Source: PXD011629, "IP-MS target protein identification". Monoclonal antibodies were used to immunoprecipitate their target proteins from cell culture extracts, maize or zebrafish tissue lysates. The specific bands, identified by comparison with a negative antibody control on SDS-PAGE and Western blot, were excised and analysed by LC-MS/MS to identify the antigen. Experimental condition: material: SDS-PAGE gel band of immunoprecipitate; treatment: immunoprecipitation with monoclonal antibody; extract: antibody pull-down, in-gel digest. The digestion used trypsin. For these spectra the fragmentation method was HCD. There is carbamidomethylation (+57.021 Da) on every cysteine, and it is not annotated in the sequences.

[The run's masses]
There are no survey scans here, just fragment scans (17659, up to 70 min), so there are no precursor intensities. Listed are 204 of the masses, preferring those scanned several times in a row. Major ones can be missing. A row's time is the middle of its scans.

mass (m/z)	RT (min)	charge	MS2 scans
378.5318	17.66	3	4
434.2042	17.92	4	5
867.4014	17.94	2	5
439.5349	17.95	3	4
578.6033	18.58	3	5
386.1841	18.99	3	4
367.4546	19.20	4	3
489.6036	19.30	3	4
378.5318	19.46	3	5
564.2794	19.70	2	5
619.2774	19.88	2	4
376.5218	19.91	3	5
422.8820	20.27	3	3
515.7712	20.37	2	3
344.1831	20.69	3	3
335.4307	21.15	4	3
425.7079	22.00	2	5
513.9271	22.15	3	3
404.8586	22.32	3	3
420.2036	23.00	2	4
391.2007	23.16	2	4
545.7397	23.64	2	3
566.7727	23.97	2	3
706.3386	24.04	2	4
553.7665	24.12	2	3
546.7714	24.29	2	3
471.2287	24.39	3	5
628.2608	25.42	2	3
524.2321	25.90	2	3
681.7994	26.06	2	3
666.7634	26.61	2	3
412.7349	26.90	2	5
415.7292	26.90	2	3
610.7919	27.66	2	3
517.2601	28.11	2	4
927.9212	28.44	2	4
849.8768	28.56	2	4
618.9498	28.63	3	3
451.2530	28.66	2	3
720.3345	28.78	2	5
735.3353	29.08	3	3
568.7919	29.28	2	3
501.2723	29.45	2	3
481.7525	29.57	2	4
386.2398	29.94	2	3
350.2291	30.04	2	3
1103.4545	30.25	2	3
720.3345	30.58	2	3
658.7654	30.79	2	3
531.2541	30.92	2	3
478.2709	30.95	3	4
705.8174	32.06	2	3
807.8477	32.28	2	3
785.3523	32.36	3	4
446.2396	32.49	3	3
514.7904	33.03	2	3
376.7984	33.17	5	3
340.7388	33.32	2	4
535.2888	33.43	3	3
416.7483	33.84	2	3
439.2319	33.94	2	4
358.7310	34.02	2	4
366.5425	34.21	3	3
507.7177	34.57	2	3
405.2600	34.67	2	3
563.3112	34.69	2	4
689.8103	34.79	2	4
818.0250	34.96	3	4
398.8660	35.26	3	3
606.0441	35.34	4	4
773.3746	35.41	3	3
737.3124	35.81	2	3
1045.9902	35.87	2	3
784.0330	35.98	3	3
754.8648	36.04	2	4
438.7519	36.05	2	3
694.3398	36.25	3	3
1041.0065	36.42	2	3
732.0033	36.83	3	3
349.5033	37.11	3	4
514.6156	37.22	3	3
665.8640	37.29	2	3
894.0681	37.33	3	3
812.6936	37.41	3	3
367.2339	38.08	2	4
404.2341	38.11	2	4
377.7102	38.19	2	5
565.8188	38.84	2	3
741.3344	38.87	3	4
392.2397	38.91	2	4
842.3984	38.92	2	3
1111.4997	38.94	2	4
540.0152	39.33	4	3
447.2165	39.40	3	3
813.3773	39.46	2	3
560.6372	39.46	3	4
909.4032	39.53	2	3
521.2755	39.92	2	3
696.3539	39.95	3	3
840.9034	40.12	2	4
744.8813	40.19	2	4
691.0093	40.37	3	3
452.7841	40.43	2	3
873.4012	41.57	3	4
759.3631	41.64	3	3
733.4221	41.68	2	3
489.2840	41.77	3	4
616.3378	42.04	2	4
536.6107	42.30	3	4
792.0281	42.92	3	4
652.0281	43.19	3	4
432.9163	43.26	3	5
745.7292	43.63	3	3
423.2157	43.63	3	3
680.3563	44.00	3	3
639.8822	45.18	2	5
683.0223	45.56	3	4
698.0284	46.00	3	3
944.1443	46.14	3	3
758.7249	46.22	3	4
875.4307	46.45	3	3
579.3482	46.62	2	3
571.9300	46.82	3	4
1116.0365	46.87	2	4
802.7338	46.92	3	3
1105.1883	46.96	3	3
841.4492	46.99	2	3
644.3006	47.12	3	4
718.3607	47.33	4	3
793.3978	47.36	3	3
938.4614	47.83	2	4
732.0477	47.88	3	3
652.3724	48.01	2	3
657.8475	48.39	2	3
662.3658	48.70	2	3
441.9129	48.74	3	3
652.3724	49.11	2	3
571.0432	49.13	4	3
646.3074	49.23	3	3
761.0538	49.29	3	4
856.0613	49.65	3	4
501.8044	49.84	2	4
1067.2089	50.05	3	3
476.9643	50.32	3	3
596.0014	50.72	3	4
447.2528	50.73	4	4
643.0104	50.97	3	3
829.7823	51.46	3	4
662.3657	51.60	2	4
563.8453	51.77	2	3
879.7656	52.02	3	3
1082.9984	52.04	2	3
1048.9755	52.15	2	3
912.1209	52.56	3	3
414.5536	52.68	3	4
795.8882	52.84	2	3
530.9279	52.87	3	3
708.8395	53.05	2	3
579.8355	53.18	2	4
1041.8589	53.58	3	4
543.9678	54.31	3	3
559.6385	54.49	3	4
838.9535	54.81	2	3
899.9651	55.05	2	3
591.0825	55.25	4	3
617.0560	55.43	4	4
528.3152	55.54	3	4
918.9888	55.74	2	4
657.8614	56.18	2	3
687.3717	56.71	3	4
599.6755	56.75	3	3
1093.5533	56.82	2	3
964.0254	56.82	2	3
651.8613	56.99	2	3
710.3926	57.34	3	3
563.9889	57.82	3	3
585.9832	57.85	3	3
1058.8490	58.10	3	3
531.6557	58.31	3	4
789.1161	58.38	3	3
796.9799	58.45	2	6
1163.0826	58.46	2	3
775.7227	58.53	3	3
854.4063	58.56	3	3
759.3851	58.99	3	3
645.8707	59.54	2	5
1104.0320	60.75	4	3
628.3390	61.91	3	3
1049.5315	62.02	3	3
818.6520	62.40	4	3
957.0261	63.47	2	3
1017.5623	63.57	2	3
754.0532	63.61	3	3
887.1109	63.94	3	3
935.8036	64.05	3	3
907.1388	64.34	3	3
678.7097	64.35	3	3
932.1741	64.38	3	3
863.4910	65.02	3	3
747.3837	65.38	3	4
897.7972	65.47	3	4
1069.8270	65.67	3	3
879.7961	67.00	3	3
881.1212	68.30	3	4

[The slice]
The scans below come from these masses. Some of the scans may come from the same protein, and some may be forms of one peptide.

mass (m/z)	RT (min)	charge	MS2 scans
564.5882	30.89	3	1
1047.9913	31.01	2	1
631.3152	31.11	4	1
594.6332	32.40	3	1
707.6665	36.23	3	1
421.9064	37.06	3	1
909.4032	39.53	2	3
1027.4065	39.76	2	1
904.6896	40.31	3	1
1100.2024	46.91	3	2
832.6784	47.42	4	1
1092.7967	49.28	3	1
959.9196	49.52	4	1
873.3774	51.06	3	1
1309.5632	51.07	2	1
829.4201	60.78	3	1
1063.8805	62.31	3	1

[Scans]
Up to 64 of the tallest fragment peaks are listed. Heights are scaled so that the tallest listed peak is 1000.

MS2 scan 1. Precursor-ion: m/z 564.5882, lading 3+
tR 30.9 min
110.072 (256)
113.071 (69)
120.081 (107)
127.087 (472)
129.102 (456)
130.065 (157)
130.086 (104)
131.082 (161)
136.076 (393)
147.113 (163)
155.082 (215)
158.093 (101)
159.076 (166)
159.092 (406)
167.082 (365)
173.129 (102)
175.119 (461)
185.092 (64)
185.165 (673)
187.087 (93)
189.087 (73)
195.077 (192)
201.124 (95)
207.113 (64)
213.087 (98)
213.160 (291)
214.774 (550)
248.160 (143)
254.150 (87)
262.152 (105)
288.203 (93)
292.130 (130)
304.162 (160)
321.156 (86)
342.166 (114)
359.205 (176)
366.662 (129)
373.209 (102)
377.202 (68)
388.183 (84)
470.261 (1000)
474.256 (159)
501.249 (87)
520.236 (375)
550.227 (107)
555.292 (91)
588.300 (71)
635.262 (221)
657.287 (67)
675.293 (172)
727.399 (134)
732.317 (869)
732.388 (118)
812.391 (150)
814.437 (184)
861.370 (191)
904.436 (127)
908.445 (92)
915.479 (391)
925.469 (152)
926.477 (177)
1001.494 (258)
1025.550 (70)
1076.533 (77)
Call: SGKDSEAWVPDSEER (0.99)
What each peak is: y1 = 175.119, y2 = 304.162, y4 = 520.236, y5 = 635.262, y6 = 732.317, y6++ = 366.662, b4 = 388.183, b7 = 675.293, b8 = 861.370, y1-NH3 = 158.093, b7-H2O = 657.287, imm. W = 159.092
Likely interfering peptide: ASGNYATVISHNPETK, charge 3, m/z 563.61; its peaks: y1 = 147.113, b2 = 159.076, y2 = 248.160, y3 = 377.202, y4 = 474.256, y5 = 588.300, y7 = 812.391, y8 = 925.469

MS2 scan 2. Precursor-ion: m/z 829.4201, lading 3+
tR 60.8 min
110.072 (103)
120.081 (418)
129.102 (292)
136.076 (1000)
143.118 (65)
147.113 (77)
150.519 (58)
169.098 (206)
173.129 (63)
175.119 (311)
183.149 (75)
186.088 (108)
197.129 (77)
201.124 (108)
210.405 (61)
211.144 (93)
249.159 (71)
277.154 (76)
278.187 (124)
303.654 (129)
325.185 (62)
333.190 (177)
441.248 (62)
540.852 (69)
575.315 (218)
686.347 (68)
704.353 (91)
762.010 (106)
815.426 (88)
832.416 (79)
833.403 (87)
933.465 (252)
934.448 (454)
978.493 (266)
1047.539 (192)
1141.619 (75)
Call: APLLYEQYIGQYLTQ(deam)EELSAR (0.95)
What each peak is: y1 = 175.119, y3 = 333.190, y5 = 575.315, y6 = 704.353, y7 = 833.403, y8 = 934.448, y9 = 1047.539, b2 = 169.098, b7 = 815.426, b8 = 978.493, y6-H2O = 686.347, LS-CO internal = 173.129, PL-CO internal = 183.149, GQ internal = 186.088, LS internal = 201.124, PL internal = 211.144, LY-CO internal = 249.159, LY internal = 277.154, imm. Y = 136.076

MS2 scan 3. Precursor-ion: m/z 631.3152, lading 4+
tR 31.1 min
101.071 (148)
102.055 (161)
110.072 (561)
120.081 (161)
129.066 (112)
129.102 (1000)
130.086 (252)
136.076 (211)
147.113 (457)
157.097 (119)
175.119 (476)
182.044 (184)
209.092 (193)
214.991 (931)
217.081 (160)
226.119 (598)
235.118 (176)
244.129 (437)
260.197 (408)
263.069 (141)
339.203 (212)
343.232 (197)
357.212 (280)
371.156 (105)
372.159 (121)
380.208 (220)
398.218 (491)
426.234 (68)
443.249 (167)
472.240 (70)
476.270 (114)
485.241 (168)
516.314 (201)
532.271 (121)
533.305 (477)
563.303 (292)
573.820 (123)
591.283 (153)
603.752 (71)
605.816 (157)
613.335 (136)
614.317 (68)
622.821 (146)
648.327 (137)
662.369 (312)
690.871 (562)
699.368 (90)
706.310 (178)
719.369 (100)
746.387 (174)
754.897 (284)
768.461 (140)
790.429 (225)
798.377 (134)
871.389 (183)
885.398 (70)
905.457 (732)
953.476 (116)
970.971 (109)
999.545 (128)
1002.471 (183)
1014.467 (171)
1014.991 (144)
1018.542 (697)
Call: LFHPSSESEQGLTRPHADTGSIR (0.99)
What each peak is: y1 = 175.119, y5 = 533.305, y6 = 648.327, y7 = 719.369, y9 = 953.476, y11++ = 605.816, y12++ = 662.369, y13++ = 690.871, y14++ = 754.897, y18++ = 970.971, b3 = 398.218, b7 = 798.377, b8 = 885.398, b9 = 1014.467, y14-NH3++ = 746.387, b3-H2O = 380.208, imm. Q = 101.071, imm. E = 102.055, imm. H = 110.072, imm. F = 120.081
Likely interfering peptide: DKLDQVSSEIK, charge 2, m/z 631.34; its peaks: y1 = 147.113, b2 = 244.129, y2 = 260.197, b3 = 357.212, b4 = 472.240, y4 = 476.270, y5 = 563.303, b6 = 699.368, y7 = 790.429, y8 = 905.457, b9 = 1002.471, y9 = 1018.542

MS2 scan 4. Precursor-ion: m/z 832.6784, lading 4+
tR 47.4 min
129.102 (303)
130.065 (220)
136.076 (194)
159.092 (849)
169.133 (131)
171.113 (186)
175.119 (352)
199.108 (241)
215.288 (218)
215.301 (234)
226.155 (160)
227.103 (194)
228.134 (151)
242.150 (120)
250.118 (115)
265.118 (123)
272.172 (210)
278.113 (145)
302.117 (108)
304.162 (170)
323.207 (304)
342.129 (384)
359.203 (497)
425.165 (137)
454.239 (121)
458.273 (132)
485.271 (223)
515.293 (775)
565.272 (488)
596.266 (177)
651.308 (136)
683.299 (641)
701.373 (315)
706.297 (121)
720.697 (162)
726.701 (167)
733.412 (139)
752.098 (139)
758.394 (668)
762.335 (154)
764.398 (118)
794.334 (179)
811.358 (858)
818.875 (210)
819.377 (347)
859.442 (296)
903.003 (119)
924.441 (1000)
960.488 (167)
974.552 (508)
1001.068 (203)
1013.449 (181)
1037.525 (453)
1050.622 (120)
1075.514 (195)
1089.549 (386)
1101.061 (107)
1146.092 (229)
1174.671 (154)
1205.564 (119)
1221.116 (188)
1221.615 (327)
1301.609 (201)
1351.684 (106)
Call: TPTHQPPKPGSPGRPACPLSNLLLQSYEER (0.90)
What each peak is: y1 = 175.119, y2 = 304.162, y4 = 596.266, y5 = 683.299, y6 = 811.358, y7 = 924.441, y8 = 1037.525, y11 = 1351.684, y22++ = 1221.116, b2 = 199.108, b5 = 565.272, b21++ = 1089.549, b21+++ = 726.701, b22++ = 1146.092, b22+++ = 764.398, y6-NH3 = 794.334, a2 = 171.113, PPK internal = 323.207, imm. Y = 136.076, y22++ 13C = 1221.615
Likely interfering peptide: KQEVPHDGPM(ox)CDLLWSDPEDTTGWGVSPR, charge 4, m/z 832.12; its peaks: y2 = 272.172, y3 = 359.203, y4 = 458.273, b4 = 485.271, y5 = 515.293, y6 = 701.373, y7 = 758.394, y8 = 859.442, y9 = 960.488, y10 = 1075.514, y12 = 1301.609

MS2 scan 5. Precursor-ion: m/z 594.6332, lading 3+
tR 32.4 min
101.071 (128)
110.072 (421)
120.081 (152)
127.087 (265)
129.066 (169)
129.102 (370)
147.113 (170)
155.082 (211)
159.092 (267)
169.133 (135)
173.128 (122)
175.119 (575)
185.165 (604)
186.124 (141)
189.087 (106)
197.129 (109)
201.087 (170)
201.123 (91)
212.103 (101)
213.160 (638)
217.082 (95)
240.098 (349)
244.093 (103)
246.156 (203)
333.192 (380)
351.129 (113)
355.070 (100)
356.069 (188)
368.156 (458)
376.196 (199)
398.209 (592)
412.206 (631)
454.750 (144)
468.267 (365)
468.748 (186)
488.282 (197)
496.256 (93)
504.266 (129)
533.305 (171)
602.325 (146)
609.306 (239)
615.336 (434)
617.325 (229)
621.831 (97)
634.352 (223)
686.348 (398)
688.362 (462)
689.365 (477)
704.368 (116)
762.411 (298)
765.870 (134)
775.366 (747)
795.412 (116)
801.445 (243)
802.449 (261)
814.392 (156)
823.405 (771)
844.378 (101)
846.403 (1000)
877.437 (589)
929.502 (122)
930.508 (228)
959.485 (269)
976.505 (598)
Call: TGLREEHLACFGHVR (0.99)
What each peak is: y1 = 175.119, y4 = 468.267, y5 = 615.336, y6 = 775.366, y7 = 846.403, y8 = 959.485, b6 = 686.348, b7 = 823.405, b7++ = 412.206, b8++ = 468.748, b9++ = 504.266, a7 = 795.412, imm. H = 110.072, imm. F = 120.081
Likely interfering peptide: EQQLAEIEAR, charge 2, m/z 593.81; its peaks: y2 = 246.156, y4 = 488.282, y5 = 617.325, y6 = 688.362, y7 = 801.445, y8 = 929.502

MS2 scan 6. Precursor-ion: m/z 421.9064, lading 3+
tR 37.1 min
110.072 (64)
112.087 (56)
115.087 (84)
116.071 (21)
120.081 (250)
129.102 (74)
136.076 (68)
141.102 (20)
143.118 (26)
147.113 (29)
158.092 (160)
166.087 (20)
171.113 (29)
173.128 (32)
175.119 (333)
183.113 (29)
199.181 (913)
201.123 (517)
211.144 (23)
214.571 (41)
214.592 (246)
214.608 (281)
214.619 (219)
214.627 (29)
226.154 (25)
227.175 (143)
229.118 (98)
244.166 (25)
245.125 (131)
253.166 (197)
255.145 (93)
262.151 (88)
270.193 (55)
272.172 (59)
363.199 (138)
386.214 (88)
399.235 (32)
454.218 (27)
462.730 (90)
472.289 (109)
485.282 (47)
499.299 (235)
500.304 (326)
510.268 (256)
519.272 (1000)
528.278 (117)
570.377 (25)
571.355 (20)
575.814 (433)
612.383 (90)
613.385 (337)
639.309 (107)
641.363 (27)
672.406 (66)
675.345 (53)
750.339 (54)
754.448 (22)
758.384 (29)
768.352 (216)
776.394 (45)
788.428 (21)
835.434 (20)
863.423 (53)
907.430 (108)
Call: LILREEFTSR (0.99)
What each peak is: y1 = 175.119, y2 = 262.151, y3 = 363.199, y4 = 510.268, y5 = 639.309, y6 = 768.352, y7++ = 462.730, y8++ = 519.272, y9++ = 575.814, b2 = 227.175, b6 = 754.448, y1-NH3 = 158.092, y2-NH3 = 245.125, y6-H2O = 750.339, y7-NH3 = 907.430, y7-NH3++ = 454.218, a2 = 199.181, LR internal = 270.193, LRE internal = 399.235, LREE internal = 528.278, imm. R-NH3 = 112.087, imm. F = 120.081

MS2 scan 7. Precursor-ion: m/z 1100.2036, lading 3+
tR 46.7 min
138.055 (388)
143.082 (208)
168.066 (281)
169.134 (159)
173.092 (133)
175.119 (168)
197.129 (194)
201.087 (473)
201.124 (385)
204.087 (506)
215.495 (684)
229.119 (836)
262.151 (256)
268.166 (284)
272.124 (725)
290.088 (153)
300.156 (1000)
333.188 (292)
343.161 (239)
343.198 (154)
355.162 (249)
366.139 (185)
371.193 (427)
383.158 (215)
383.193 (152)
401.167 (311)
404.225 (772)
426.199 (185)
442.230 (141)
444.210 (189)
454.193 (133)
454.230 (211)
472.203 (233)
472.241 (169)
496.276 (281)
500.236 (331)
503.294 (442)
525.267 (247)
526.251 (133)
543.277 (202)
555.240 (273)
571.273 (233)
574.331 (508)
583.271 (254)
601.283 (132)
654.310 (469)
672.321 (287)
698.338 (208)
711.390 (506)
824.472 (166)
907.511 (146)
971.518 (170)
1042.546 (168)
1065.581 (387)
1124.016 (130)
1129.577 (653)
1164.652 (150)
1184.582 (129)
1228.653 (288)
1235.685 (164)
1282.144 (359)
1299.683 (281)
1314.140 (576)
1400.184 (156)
Call: VEAAEATPVALDSDTSGAENAAVSAM(ox)LHAVAASR (0.99)
What each peak is: y1 = 175.119, y2 = 262.151, y3 = 333.188, y4 = 404.225, y5 = 503.294, y6 = 574.331, y7 = 711.390, y8 = 824.472, y9 = 971.518, y10 = 1042.546, y11 = 1129.577, y12 = 1228.653, y13 = 1299.683, y23++ = 1124.016, y27++ = 1314.140, y29++ = 1400.184, b2 = 229.119, b3 = 300.156, b4 = 371.193, b5 = 500.236, b6 = 571.273, b7 = 672.321, y9-CH4SO = 907.511, y11-CH4SO = 1065.581, y12-CH4SO = 1164.652, y13-CH4SO = 1235.685, y27-CH4SO++ = 1282.144, b7-H2O = 654.310, a2 = 201.124, a4 = 343.198, a5 = 472.241, a6 = 543.277, AA internal = 143.082, PV-CO internal = 169.134, AT internal = 173.092, PV internal = 197.129, EA internal = 201.087, PVA internal = 268.166, EAA internal = 272.124, AAEA internal = 343.161, EAAE internal = 401.167, PVALD internal = 496.276

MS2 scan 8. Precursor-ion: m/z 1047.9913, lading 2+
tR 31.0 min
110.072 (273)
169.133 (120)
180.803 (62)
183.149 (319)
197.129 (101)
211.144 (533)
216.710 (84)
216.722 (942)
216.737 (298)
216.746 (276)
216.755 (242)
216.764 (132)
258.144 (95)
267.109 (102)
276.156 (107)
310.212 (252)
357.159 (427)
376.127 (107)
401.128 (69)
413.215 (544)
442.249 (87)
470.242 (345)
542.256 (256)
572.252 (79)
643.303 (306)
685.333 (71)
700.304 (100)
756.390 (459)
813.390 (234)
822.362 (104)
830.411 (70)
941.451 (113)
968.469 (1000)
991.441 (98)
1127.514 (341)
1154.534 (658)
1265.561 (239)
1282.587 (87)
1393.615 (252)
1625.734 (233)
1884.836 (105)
Call: LPVCSQQQGEPDLTEHEK (0.99)
What each peak is: y2 = 276.156, y3 = 413.215, y4 = 542.256, y5 = 643.303, y6 = 756.390, y8 = 968.469, y10 = 1154.534, y11 = 1282.587, y14 = 1625.734, y16 = 1884.836, y17++ = 991.441, b2 = 211.144, b3 = 310.212, b4 = 470.242, b6 = 685.333, b7 = 813.390, b8 = 941.451, b10 = 1127.514, y2-H2O = 258.144, y11-NH3 = 1265.561, y12-NH3 = 1393.615, a2 = 183.149, a4 = 442.249, PV-CO internal = 169.133, PV internal = 197.129, EH internal = 267.109, PVC internal = 357.159, CSQ internal = 376.127, PVCSQ internal = 572.252, PVCSQQ internal = 700.304, imm. H = 110.072

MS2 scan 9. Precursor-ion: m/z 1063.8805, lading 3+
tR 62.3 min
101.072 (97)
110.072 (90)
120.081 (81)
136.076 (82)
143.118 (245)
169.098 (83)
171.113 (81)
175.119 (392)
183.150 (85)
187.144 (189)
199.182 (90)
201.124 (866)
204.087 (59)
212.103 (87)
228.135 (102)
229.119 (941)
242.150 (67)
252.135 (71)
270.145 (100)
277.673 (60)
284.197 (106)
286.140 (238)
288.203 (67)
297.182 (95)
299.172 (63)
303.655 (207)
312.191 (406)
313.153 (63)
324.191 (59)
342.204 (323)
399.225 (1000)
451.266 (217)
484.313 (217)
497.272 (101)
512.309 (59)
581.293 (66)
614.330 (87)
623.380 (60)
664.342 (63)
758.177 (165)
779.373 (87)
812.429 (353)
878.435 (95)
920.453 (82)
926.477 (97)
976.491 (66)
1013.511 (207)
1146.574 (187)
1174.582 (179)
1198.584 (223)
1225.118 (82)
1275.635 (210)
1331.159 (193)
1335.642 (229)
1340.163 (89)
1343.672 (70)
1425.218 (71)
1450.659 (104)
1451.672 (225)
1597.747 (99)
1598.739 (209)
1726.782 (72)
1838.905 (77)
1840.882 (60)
Call: DLLGIQTTGPLELLQFDHGQSNPTYYIR (0.99)
What each peak is: y1 = 175.119, y2 = 288.203, y3 = 451.266, y4 = 614.330, y6 = 812.429, y7 = 926.477, y8 = 1013.511, y10 = 1198.584, y11 = 1335.642, y12 = 1450.659, y13 = 1597.747, y15 = 1838.905, y16++ = 976.491, y20++ = 1174.582, y21++ = 1225.118, y22++ = 1275.635, b2 = 229.119, b3 = 342.204, b4 = 399.225, b5 = 512.309, y23-NH3++ = 1331.159, b3-H2O = 324.191, a2 = 201.124, a5 = 484.313, LG-CO internal = 143.118, LG internal = 171.113, NP internal = 212.103, IQ internal = 242.150, LLG internal = 284.197, GIQ internal = 299.172, NPT internal = 313.153, imm. Q = 101.072, imm. H = 110.072, imm. F = 120.081, imm. Y = 136.076

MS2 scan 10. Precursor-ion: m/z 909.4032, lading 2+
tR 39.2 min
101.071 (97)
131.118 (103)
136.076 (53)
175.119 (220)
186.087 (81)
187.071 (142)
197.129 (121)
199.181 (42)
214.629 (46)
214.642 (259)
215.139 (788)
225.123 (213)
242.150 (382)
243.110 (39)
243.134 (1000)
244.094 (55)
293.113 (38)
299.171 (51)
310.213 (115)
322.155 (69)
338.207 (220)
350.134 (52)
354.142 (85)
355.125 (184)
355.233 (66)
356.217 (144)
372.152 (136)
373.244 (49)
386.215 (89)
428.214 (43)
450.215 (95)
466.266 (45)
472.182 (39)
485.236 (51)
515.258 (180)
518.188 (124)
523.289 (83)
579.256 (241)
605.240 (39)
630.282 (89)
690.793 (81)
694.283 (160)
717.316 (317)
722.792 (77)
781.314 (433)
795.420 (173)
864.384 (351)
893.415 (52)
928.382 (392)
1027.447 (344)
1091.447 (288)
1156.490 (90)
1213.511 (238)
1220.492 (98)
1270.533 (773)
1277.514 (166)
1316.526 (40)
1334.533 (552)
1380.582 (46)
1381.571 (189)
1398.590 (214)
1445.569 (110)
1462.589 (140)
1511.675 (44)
Call: ELIQGGEYFSDEQM(ox)R (0.99)
What each peak is: y1 = 175.119, y2 = 322.155, y3 = 450.215, y4 = 579.256, y5 = 694.283, y6 = 781.314, y7 = 928.382, y8 = 1091.447, y9 = 1220.492, y10 = 1277.514, y11 = 1334.533, y12 = 1462.589, b2 = 243.134, b3 = 356.217, y3-CH4SO = 386.215, y4-CH4SO = 515.258, y5-CH4SO = 630.282, y6-CH4SO = 717.316, y7-CH4SO = 864.384, y8-CH4SO = 1027.447, y9-CH4SO = 1156.490, y10-CH4SO = 1213.511, y11-CH4SO = 1270.533, y11-H2O = 1316.526, y12-CH4SO = 1398.590, y12-NH3 = 1445.569, y12-H2O++ = 722.792, y13-CH4SO = 1511.675, b2-H2O = 225.123, b3-H2O = 338.207, b4-H2O = 466.266, b5-H2O = 523.289, a2 = 215.139, QG internal = 186.087, GE internal = 187.071, IQ internal = 242.150, QGG internal = 243.110, GGE internal = 244.094, EY internal = 293.113, IQG internal = 299.171, GEY internal = 350.134, LIQ internal = 355.233, QGGE internal = 372.152, imm. Q = 101.071, imm. Y = 136.076

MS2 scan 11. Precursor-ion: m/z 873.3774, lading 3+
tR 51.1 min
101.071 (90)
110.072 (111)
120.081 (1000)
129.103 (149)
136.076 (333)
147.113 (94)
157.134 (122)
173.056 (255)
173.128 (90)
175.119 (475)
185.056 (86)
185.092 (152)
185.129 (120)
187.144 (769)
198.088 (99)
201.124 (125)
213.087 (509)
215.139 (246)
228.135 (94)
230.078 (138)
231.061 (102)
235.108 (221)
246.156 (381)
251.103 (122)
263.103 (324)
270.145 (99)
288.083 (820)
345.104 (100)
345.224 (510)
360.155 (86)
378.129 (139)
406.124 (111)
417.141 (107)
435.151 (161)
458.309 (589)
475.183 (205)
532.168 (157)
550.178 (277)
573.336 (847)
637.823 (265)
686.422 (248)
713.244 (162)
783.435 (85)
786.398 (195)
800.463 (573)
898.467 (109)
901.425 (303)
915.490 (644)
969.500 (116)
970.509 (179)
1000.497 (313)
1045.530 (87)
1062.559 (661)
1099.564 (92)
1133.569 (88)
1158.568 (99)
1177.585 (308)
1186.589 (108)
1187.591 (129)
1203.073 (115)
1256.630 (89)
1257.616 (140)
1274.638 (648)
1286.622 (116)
Call: DGDFDYSTVDDNPDFDNLDIVAR (0.99)
What each peak is: y1 = 175.119, y2 = 246.156, y3 = 345.224, y4 = 458.309, y5 = 573.336, y6 = 686.422, y7 = 800.463, y8 = 915.490, y9 = 1062.559, y10 = 1177.585, y11 = 1274.638, y11++ = 637.823, b2 = 173.056, b3 = 288.083, b4 = 435.151, b5 = 550.178, b6 = 713.244, y7-NH3 = 783.435, y8-NH3 = 898.467, y9-NH3 = 1045.530, y11-H2O = 1256.630, y11-NH3 = 1257.616, y16-NH3++ = 901.425, b4-H2O = 417.141, b5-H2O = 532.168, TV-CO internal = 173.128, PD-CO internal = 185.092, TV internal = 201.124, PD internal = 213.087, NL internal = 228.135, DN internal = 230.078, DD internal = 231.061, DF-CO internal = 235.108, YS internal = 251.103, DF internal = 263.103, DDN internal = 345.104, PDF internal = 360.155, DFD internal = 378.129, PDFD internal = 475.183, imm. F = 120.081, imm. Y = 136.076

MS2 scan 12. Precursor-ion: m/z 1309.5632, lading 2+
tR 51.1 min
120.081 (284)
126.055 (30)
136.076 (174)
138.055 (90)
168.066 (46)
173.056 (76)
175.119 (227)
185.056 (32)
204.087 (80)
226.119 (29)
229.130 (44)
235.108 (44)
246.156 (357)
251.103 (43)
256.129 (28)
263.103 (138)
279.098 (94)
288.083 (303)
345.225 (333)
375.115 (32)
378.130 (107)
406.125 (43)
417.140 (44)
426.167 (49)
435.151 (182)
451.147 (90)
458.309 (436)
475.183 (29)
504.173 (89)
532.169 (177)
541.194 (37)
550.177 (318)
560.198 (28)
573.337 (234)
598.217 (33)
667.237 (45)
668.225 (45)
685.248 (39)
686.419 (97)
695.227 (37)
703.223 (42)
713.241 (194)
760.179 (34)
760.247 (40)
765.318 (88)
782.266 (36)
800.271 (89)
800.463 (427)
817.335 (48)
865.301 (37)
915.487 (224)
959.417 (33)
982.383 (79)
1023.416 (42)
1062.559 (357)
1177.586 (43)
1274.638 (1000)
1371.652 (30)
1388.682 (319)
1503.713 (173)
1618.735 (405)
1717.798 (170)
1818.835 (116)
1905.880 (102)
The same neutral mass as scan 11, in a different charge state and at about the same time. Shared peaks include that scan's y4, y5, y6, y7, y8, y9, y10 and y11.
Call: DGDFDYSTVDDNPDFDNLDIVAR (0.99)
What each peak is: y1 = 175.119, y2 = 246.156, y3 = 345.225, y4 = 458.309, y5 = 573.337, y6 = 686.419, y7 = 800.463, y8 = 915.487, y9 = 1062.559, y10 = 1177.586, y11 = 1274.638, y12 = 1388.682, y13 = 1503.713, y14 = 1618.735, y15 = 1717.798, y17 = 1905.880, b2 = 173.056, b3 = 288.083, b4 = 435.151, b5 = 550.177, b6 = 713.241, b7 = 800.271, y2-NH3 = 229.130, y12-NH3 = 1371.652, b4-H2O = 417.140, b5-H2O = 532.169, b6-H2O = 695.227, b7-H2O = 782.266, b9-H2O = 982.383, a6 = 685.248, DF-CO internal = 235.108, YS internal = 251.103, DF internal = 263.103, DY internal = 279.098, DFD internal = 378.130, FDY internal = 426.167, PDFD internal = 475.183, DFDY internal = 541.194, imm. F = 120.081, imm. Y = 136.076

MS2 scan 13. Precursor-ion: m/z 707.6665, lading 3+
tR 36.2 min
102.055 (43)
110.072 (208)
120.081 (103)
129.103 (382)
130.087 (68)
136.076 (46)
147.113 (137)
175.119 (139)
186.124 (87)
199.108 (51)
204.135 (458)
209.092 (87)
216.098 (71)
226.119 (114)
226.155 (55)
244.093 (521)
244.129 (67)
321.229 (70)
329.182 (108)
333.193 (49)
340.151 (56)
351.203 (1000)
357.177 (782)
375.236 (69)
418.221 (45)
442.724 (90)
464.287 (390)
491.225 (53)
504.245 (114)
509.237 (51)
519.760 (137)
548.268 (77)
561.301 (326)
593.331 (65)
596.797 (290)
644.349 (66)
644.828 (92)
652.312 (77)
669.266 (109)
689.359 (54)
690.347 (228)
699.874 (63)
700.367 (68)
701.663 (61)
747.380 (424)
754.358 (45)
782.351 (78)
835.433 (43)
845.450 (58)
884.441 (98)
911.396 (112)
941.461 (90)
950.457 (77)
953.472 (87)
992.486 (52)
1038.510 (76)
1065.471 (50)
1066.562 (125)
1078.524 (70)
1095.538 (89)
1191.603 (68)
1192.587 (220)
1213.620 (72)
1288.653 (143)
Call: EPDKGCIEPGPGHWGELSR (0.99)
What each peak is: y1 = 175.119, y3 = 375.236, y5 = 561.301, y6 = 747.380, y7 = 884.441, y7++ = 442.724, y8 = 941.461, y9 = 1038.510, y9++ = 519.760, y10 = 1095.538, y10++ = 548.268, y11 = 1192.587, y11++ = 596.797, y4-NH3++ = 244.129, y12-H2O++ = 652.312, b2-H2O = 209.092, b5-H2O = 509.237, b6-H2O = 669.266, b7-H2O = 782.351, b8-H2O = 911.396, b10-H2O = 1065.471, a1 = 102.055, a2 = 199.108, p-H2O+++ = 701.663, imm. H = 110.072

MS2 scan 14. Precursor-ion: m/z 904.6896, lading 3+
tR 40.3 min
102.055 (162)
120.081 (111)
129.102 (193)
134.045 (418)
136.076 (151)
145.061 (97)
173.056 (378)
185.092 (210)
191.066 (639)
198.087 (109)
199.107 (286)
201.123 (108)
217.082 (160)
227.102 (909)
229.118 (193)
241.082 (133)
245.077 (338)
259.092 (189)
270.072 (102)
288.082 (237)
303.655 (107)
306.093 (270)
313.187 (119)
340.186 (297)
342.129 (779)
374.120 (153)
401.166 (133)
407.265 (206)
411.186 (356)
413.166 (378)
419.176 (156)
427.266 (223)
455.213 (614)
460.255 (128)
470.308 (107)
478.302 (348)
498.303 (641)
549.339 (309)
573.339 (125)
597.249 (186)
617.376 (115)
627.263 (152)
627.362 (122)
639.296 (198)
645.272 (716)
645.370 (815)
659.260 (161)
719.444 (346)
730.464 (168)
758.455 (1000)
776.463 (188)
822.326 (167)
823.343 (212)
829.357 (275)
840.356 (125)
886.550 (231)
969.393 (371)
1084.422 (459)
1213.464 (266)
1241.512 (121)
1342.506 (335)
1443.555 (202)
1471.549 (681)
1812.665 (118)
Call: DEEERYFDEEEPEDAPSPELDGD (0.99)
What each peak is: y1 = 134.045, y2 = 191.066, y3 = 306.093, y4 = 419.176, y6 = 645.272, y8 = 829.357, y12 = 1241.512, b2 = 245.077, b3 = 374.120, b5 = 659.260, b6 = 822.326, b7 = 969.393, b8 = 1084.422, b9 = 1213.464, b10 = 1342.506, b11 = 1471.549, b14 = 1812.665, y2-H2O = 173.056, y3-H2O = 288.082, y4-H2O = 401.166, y6-H2O = 627.263, a2 = 217.082, a11 = 1443.555, PEL internal = 340.186, PED internal = 342.129, PSPE internal = 411.186, PEDA internal = 413.166, PELD internal = 455.213, PEDAPS internal = 597.249, PSPELD internal = 639.296, imm. E = 102.055, imm. F = 120.081, imm. Y = 136.076

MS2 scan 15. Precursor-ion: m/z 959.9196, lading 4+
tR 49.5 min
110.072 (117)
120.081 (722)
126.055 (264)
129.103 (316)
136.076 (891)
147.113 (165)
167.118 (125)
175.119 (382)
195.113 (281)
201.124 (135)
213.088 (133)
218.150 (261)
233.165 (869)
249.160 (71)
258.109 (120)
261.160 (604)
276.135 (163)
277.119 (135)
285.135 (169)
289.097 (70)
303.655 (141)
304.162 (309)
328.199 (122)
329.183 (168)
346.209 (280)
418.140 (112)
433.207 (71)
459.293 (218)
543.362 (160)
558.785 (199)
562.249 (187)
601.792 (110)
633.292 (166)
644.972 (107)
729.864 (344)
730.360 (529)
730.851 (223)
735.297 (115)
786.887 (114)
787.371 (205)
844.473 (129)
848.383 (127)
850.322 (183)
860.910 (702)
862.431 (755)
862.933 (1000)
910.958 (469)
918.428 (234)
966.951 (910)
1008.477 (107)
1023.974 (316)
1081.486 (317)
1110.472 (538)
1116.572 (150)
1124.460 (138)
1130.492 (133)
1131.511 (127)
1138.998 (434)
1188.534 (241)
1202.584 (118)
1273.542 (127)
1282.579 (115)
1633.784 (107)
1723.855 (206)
Call: FLDGKDGDFDYSTVDDNPDFDNLDIVARDEEER (0.99)
What each peak is: y1 = 175.119, y2 = 304.162, y4 = 562.249, y9 = 1116.572, y9++ = 558.785, y12++ = 729.864, y13++ = 787.371, y14++ = 860.910, y15++ = 918.428, y16++ = 966.951, y16+++ = 644.972, y17++ = 1023.974, y18++ = 1081.486, y19++ = 1138.998, y20++ = 1188.534, y22++ = 1282.579, b2 = 261.160, b4 = 433.207, b8 = 848.383, b10 = 1110.472, b11 = 1273.542, y19-NH3++ = 1130.492, a2 = 233.165, TV internal = 201.124, PD internal = 213.088, imm. F = 120.081, imm. Y = 136.076, y12++ 13C = 730.360

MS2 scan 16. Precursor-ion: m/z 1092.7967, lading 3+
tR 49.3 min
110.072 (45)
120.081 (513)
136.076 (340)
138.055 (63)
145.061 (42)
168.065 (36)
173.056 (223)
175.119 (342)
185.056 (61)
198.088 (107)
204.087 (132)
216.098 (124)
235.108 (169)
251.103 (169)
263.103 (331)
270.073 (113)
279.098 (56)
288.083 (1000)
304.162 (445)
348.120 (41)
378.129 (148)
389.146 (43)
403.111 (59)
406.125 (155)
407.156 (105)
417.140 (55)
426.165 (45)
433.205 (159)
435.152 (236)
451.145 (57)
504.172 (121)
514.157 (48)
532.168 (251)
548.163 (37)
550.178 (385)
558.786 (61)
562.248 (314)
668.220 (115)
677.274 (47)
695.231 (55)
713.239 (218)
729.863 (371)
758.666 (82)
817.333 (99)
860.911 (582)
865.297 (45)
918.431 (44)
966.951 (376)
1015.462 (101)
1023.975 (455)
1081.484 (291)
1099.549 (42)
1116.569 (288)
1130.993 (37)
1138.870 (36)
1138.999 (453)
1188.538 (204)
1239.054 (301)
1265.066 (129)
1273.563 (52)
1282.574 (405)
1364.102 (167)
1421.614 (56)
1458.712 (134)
Relative to scan 15, this peptide measures about 560.28 Da lighter. Recurring here: that scan's y14++, y15++, y16++, y17++, y18++, y19++, y20++ and y22++. Shifted by that mass: that scan's b10 to 550.178 (b5 here).
Call: DGDFDYSTVDDNPDFDNLDIVARDEEER (0.99)
What each peak is: y1 = 175.119, y2 = 304.162, y3 = 433.205, y4 = 562.248, y5 = 677.274, y9 = 1116.569, y9++ = 558.786, y12 = 1458.712, y12++ = 729.863, y14++ = 860.911, y15++ = 918.431, y16++ = 966.951, y17++ = 1023.975, y18++ = 1081.484, y19++ = 1138.999, y20++ = 1188.538, y21++ = 1239.054, y22++ = 1282.574, y23++ = 1364.102, y24++ = 1421.614, b2 = 173.056, b3 = 288.083, b4 = 435.152, b5 = 550.178, b6 = 713.239, y9-NH3 = 1099.549, y17-NH3++ = 1015.462, y22-H2O++ = 1273.563, b3-H2O = 270.073, b4-H2O = 417.140, b5-H2O = 532.168, b6-H2O = 695.231, a2 = 145.061, a4 = 407.156, DF-CO internal = 235.108, YS internal = 251.103, DF internal = 263.103, DY internal = 279.098, DFD internal = 378.129, FDY internal = 426.165, imm. F = 120.081, imm. Y = 136.076

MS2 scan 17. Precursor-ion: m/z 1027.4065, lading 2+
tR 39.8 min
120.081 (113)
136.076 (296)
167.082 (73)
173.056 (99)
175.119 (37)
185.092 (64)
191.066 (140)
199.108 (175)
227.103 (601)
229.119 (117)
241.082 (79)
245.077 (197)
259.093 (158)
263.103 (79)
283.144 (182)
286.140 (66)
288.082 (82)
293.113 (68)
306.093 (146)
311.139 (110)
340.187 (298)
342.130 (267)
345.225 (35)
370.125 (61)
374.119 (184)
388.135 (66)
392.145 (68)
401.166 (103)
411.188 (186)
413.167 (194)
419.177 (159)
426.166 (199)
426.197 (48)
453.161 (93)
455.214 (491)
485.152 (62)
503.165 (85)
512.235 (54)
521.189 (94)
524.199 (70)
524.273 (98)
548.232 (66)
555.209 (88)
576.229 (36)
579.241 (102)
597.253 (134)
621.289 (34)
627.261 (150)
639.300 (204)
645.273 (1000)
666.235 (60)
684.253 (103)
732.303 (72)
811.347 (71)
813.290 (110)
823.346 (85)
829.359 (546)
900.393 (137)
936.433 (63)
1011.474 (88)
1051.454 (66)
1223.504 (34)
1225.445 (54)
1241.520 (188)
Relative to scan 14, the neutral mass is about 658.25 Da lighter. The peaks in common include scan 14's y2, y3, y4, y6, y8 and y12. Moved by the same mass: that scan's b7 to 311.139 (b2 here), b8 to 426.166 (b3 here), b9 to 555.209 (b4 here), b10 to 684.253 (b5 here), b11 to 813.290 (b6 here).
Call: YFDEEEPEDAPSPELDGD (0.99)
What each peak is: y2 = 191.066, y3 = 306.093, y4 = 419.177, y6 = 645.273, y7 = 732.303, y8 = 829.359, y9 = 900.393, y12 = 1241.520, b2 = 311.139, b3 = 426.166, b4 = 555.209, b5 = 684.253, b6 = 813.290, b10 = 1225.445, y2-H2O = 173.056, y3-H2O = 288.082, y4-H2O = 401.166, y6-H2O = 627.261, y8-H2O = 811.347, y12-H2O = 1223.504, b5-H2O = 666.235, a2 = 283.144, PS-H2O internal = 167.082, PS internal = 185.092, EP-CO internal = 199.108, EP internal = 227.103, LD internal = 229.119, EE-H2O internal = 241.082, DE internal = 245.077, EE internal = 259.093, FD internal = 263.103, LDG internal = 286.140, PEL internal = 340.187, PED internal = 342.130, EEE-H2O internal = 370.125, DEE internal = 374.119, EEE internal = 388.135, FDE internal = 392.145, PSPE internal = 411.188, PEDA internal = 413.167, PELD internal = 455.214, DEEE internal = 503.165, PELDG internal = 512.235, FDEE internal = 521.189, PSPEL internal = 524.273, PEDAPS internal = 597.253, PSPELD internal = 639.300, imm. F = 120.081, imm. Y = 136.076

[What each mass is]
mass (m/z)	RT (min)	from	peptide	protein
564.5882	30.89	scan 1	SGKDSEAWVPDSEER	CCDC97
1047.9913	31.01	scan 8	LPVCSQQQGEPDLTEHEK	CCDC97
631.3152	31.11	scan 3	LFHPSSESEQGLTRPHADTGSIR	PLD1
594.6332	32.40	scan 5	TGLREEHLACFGHVR	CCDC97
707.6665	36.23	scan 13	EPDKGCIEPGPGHWGELSR	CCDC97
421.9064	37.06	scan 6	LILREEFTSR	CCDC97
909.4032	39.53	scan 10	ELIQGGEYFSDEQM(ox)R	CCDC97
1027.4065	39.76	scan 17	YFDEEEPEDAPSPELDGD	CCDC97
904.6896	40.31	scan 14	DEEERYFDEEEPEDAPSPELDGD	CCDC97
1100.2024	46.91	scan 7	VEAAEATPVALDSDTSGAENAAVSAM(ox)LHAVAASR	CCDC97
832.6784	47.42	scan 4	TPTHQPPKPGSPGRPACPLSNLLLQSYEER	CCDC97
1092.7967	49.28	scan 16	DGDFDYSTVDDNPDFDNLDIVARDEEER	CCDC97
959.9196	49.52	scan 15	FLDGKDGDFDYSTVDDNPDFDNLDIVARDEEER	CCDC97
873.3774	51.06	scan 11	DGDFDYSTVDDNPDFDNLDIVAR	CCDC97
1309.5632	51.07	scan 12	DGDFDYSTVDDNPDFDNLDIVAR	CCDC97
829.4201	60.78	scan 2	APLLYEQYIGQYLTQ(deam)EELSAR	CCDC97
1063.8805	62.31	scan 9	DLLGIQTTGPLELLQFDHGQSNPTYYIR	ACAD10

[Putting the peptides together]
- Scans 1, 2, 4, 5, 6, 7, 8, 10, 11, 12, 13, 14, 15, 16 and 17: 14 peptides of Coiled-coil domain-containing protein 97 (CCDC97, Q96F63, Homo sapiens). These scans cover residues 12-30, 41-92, 113-127, 164-178, 181-231, 264-288 and 293-343 of its 343 residues.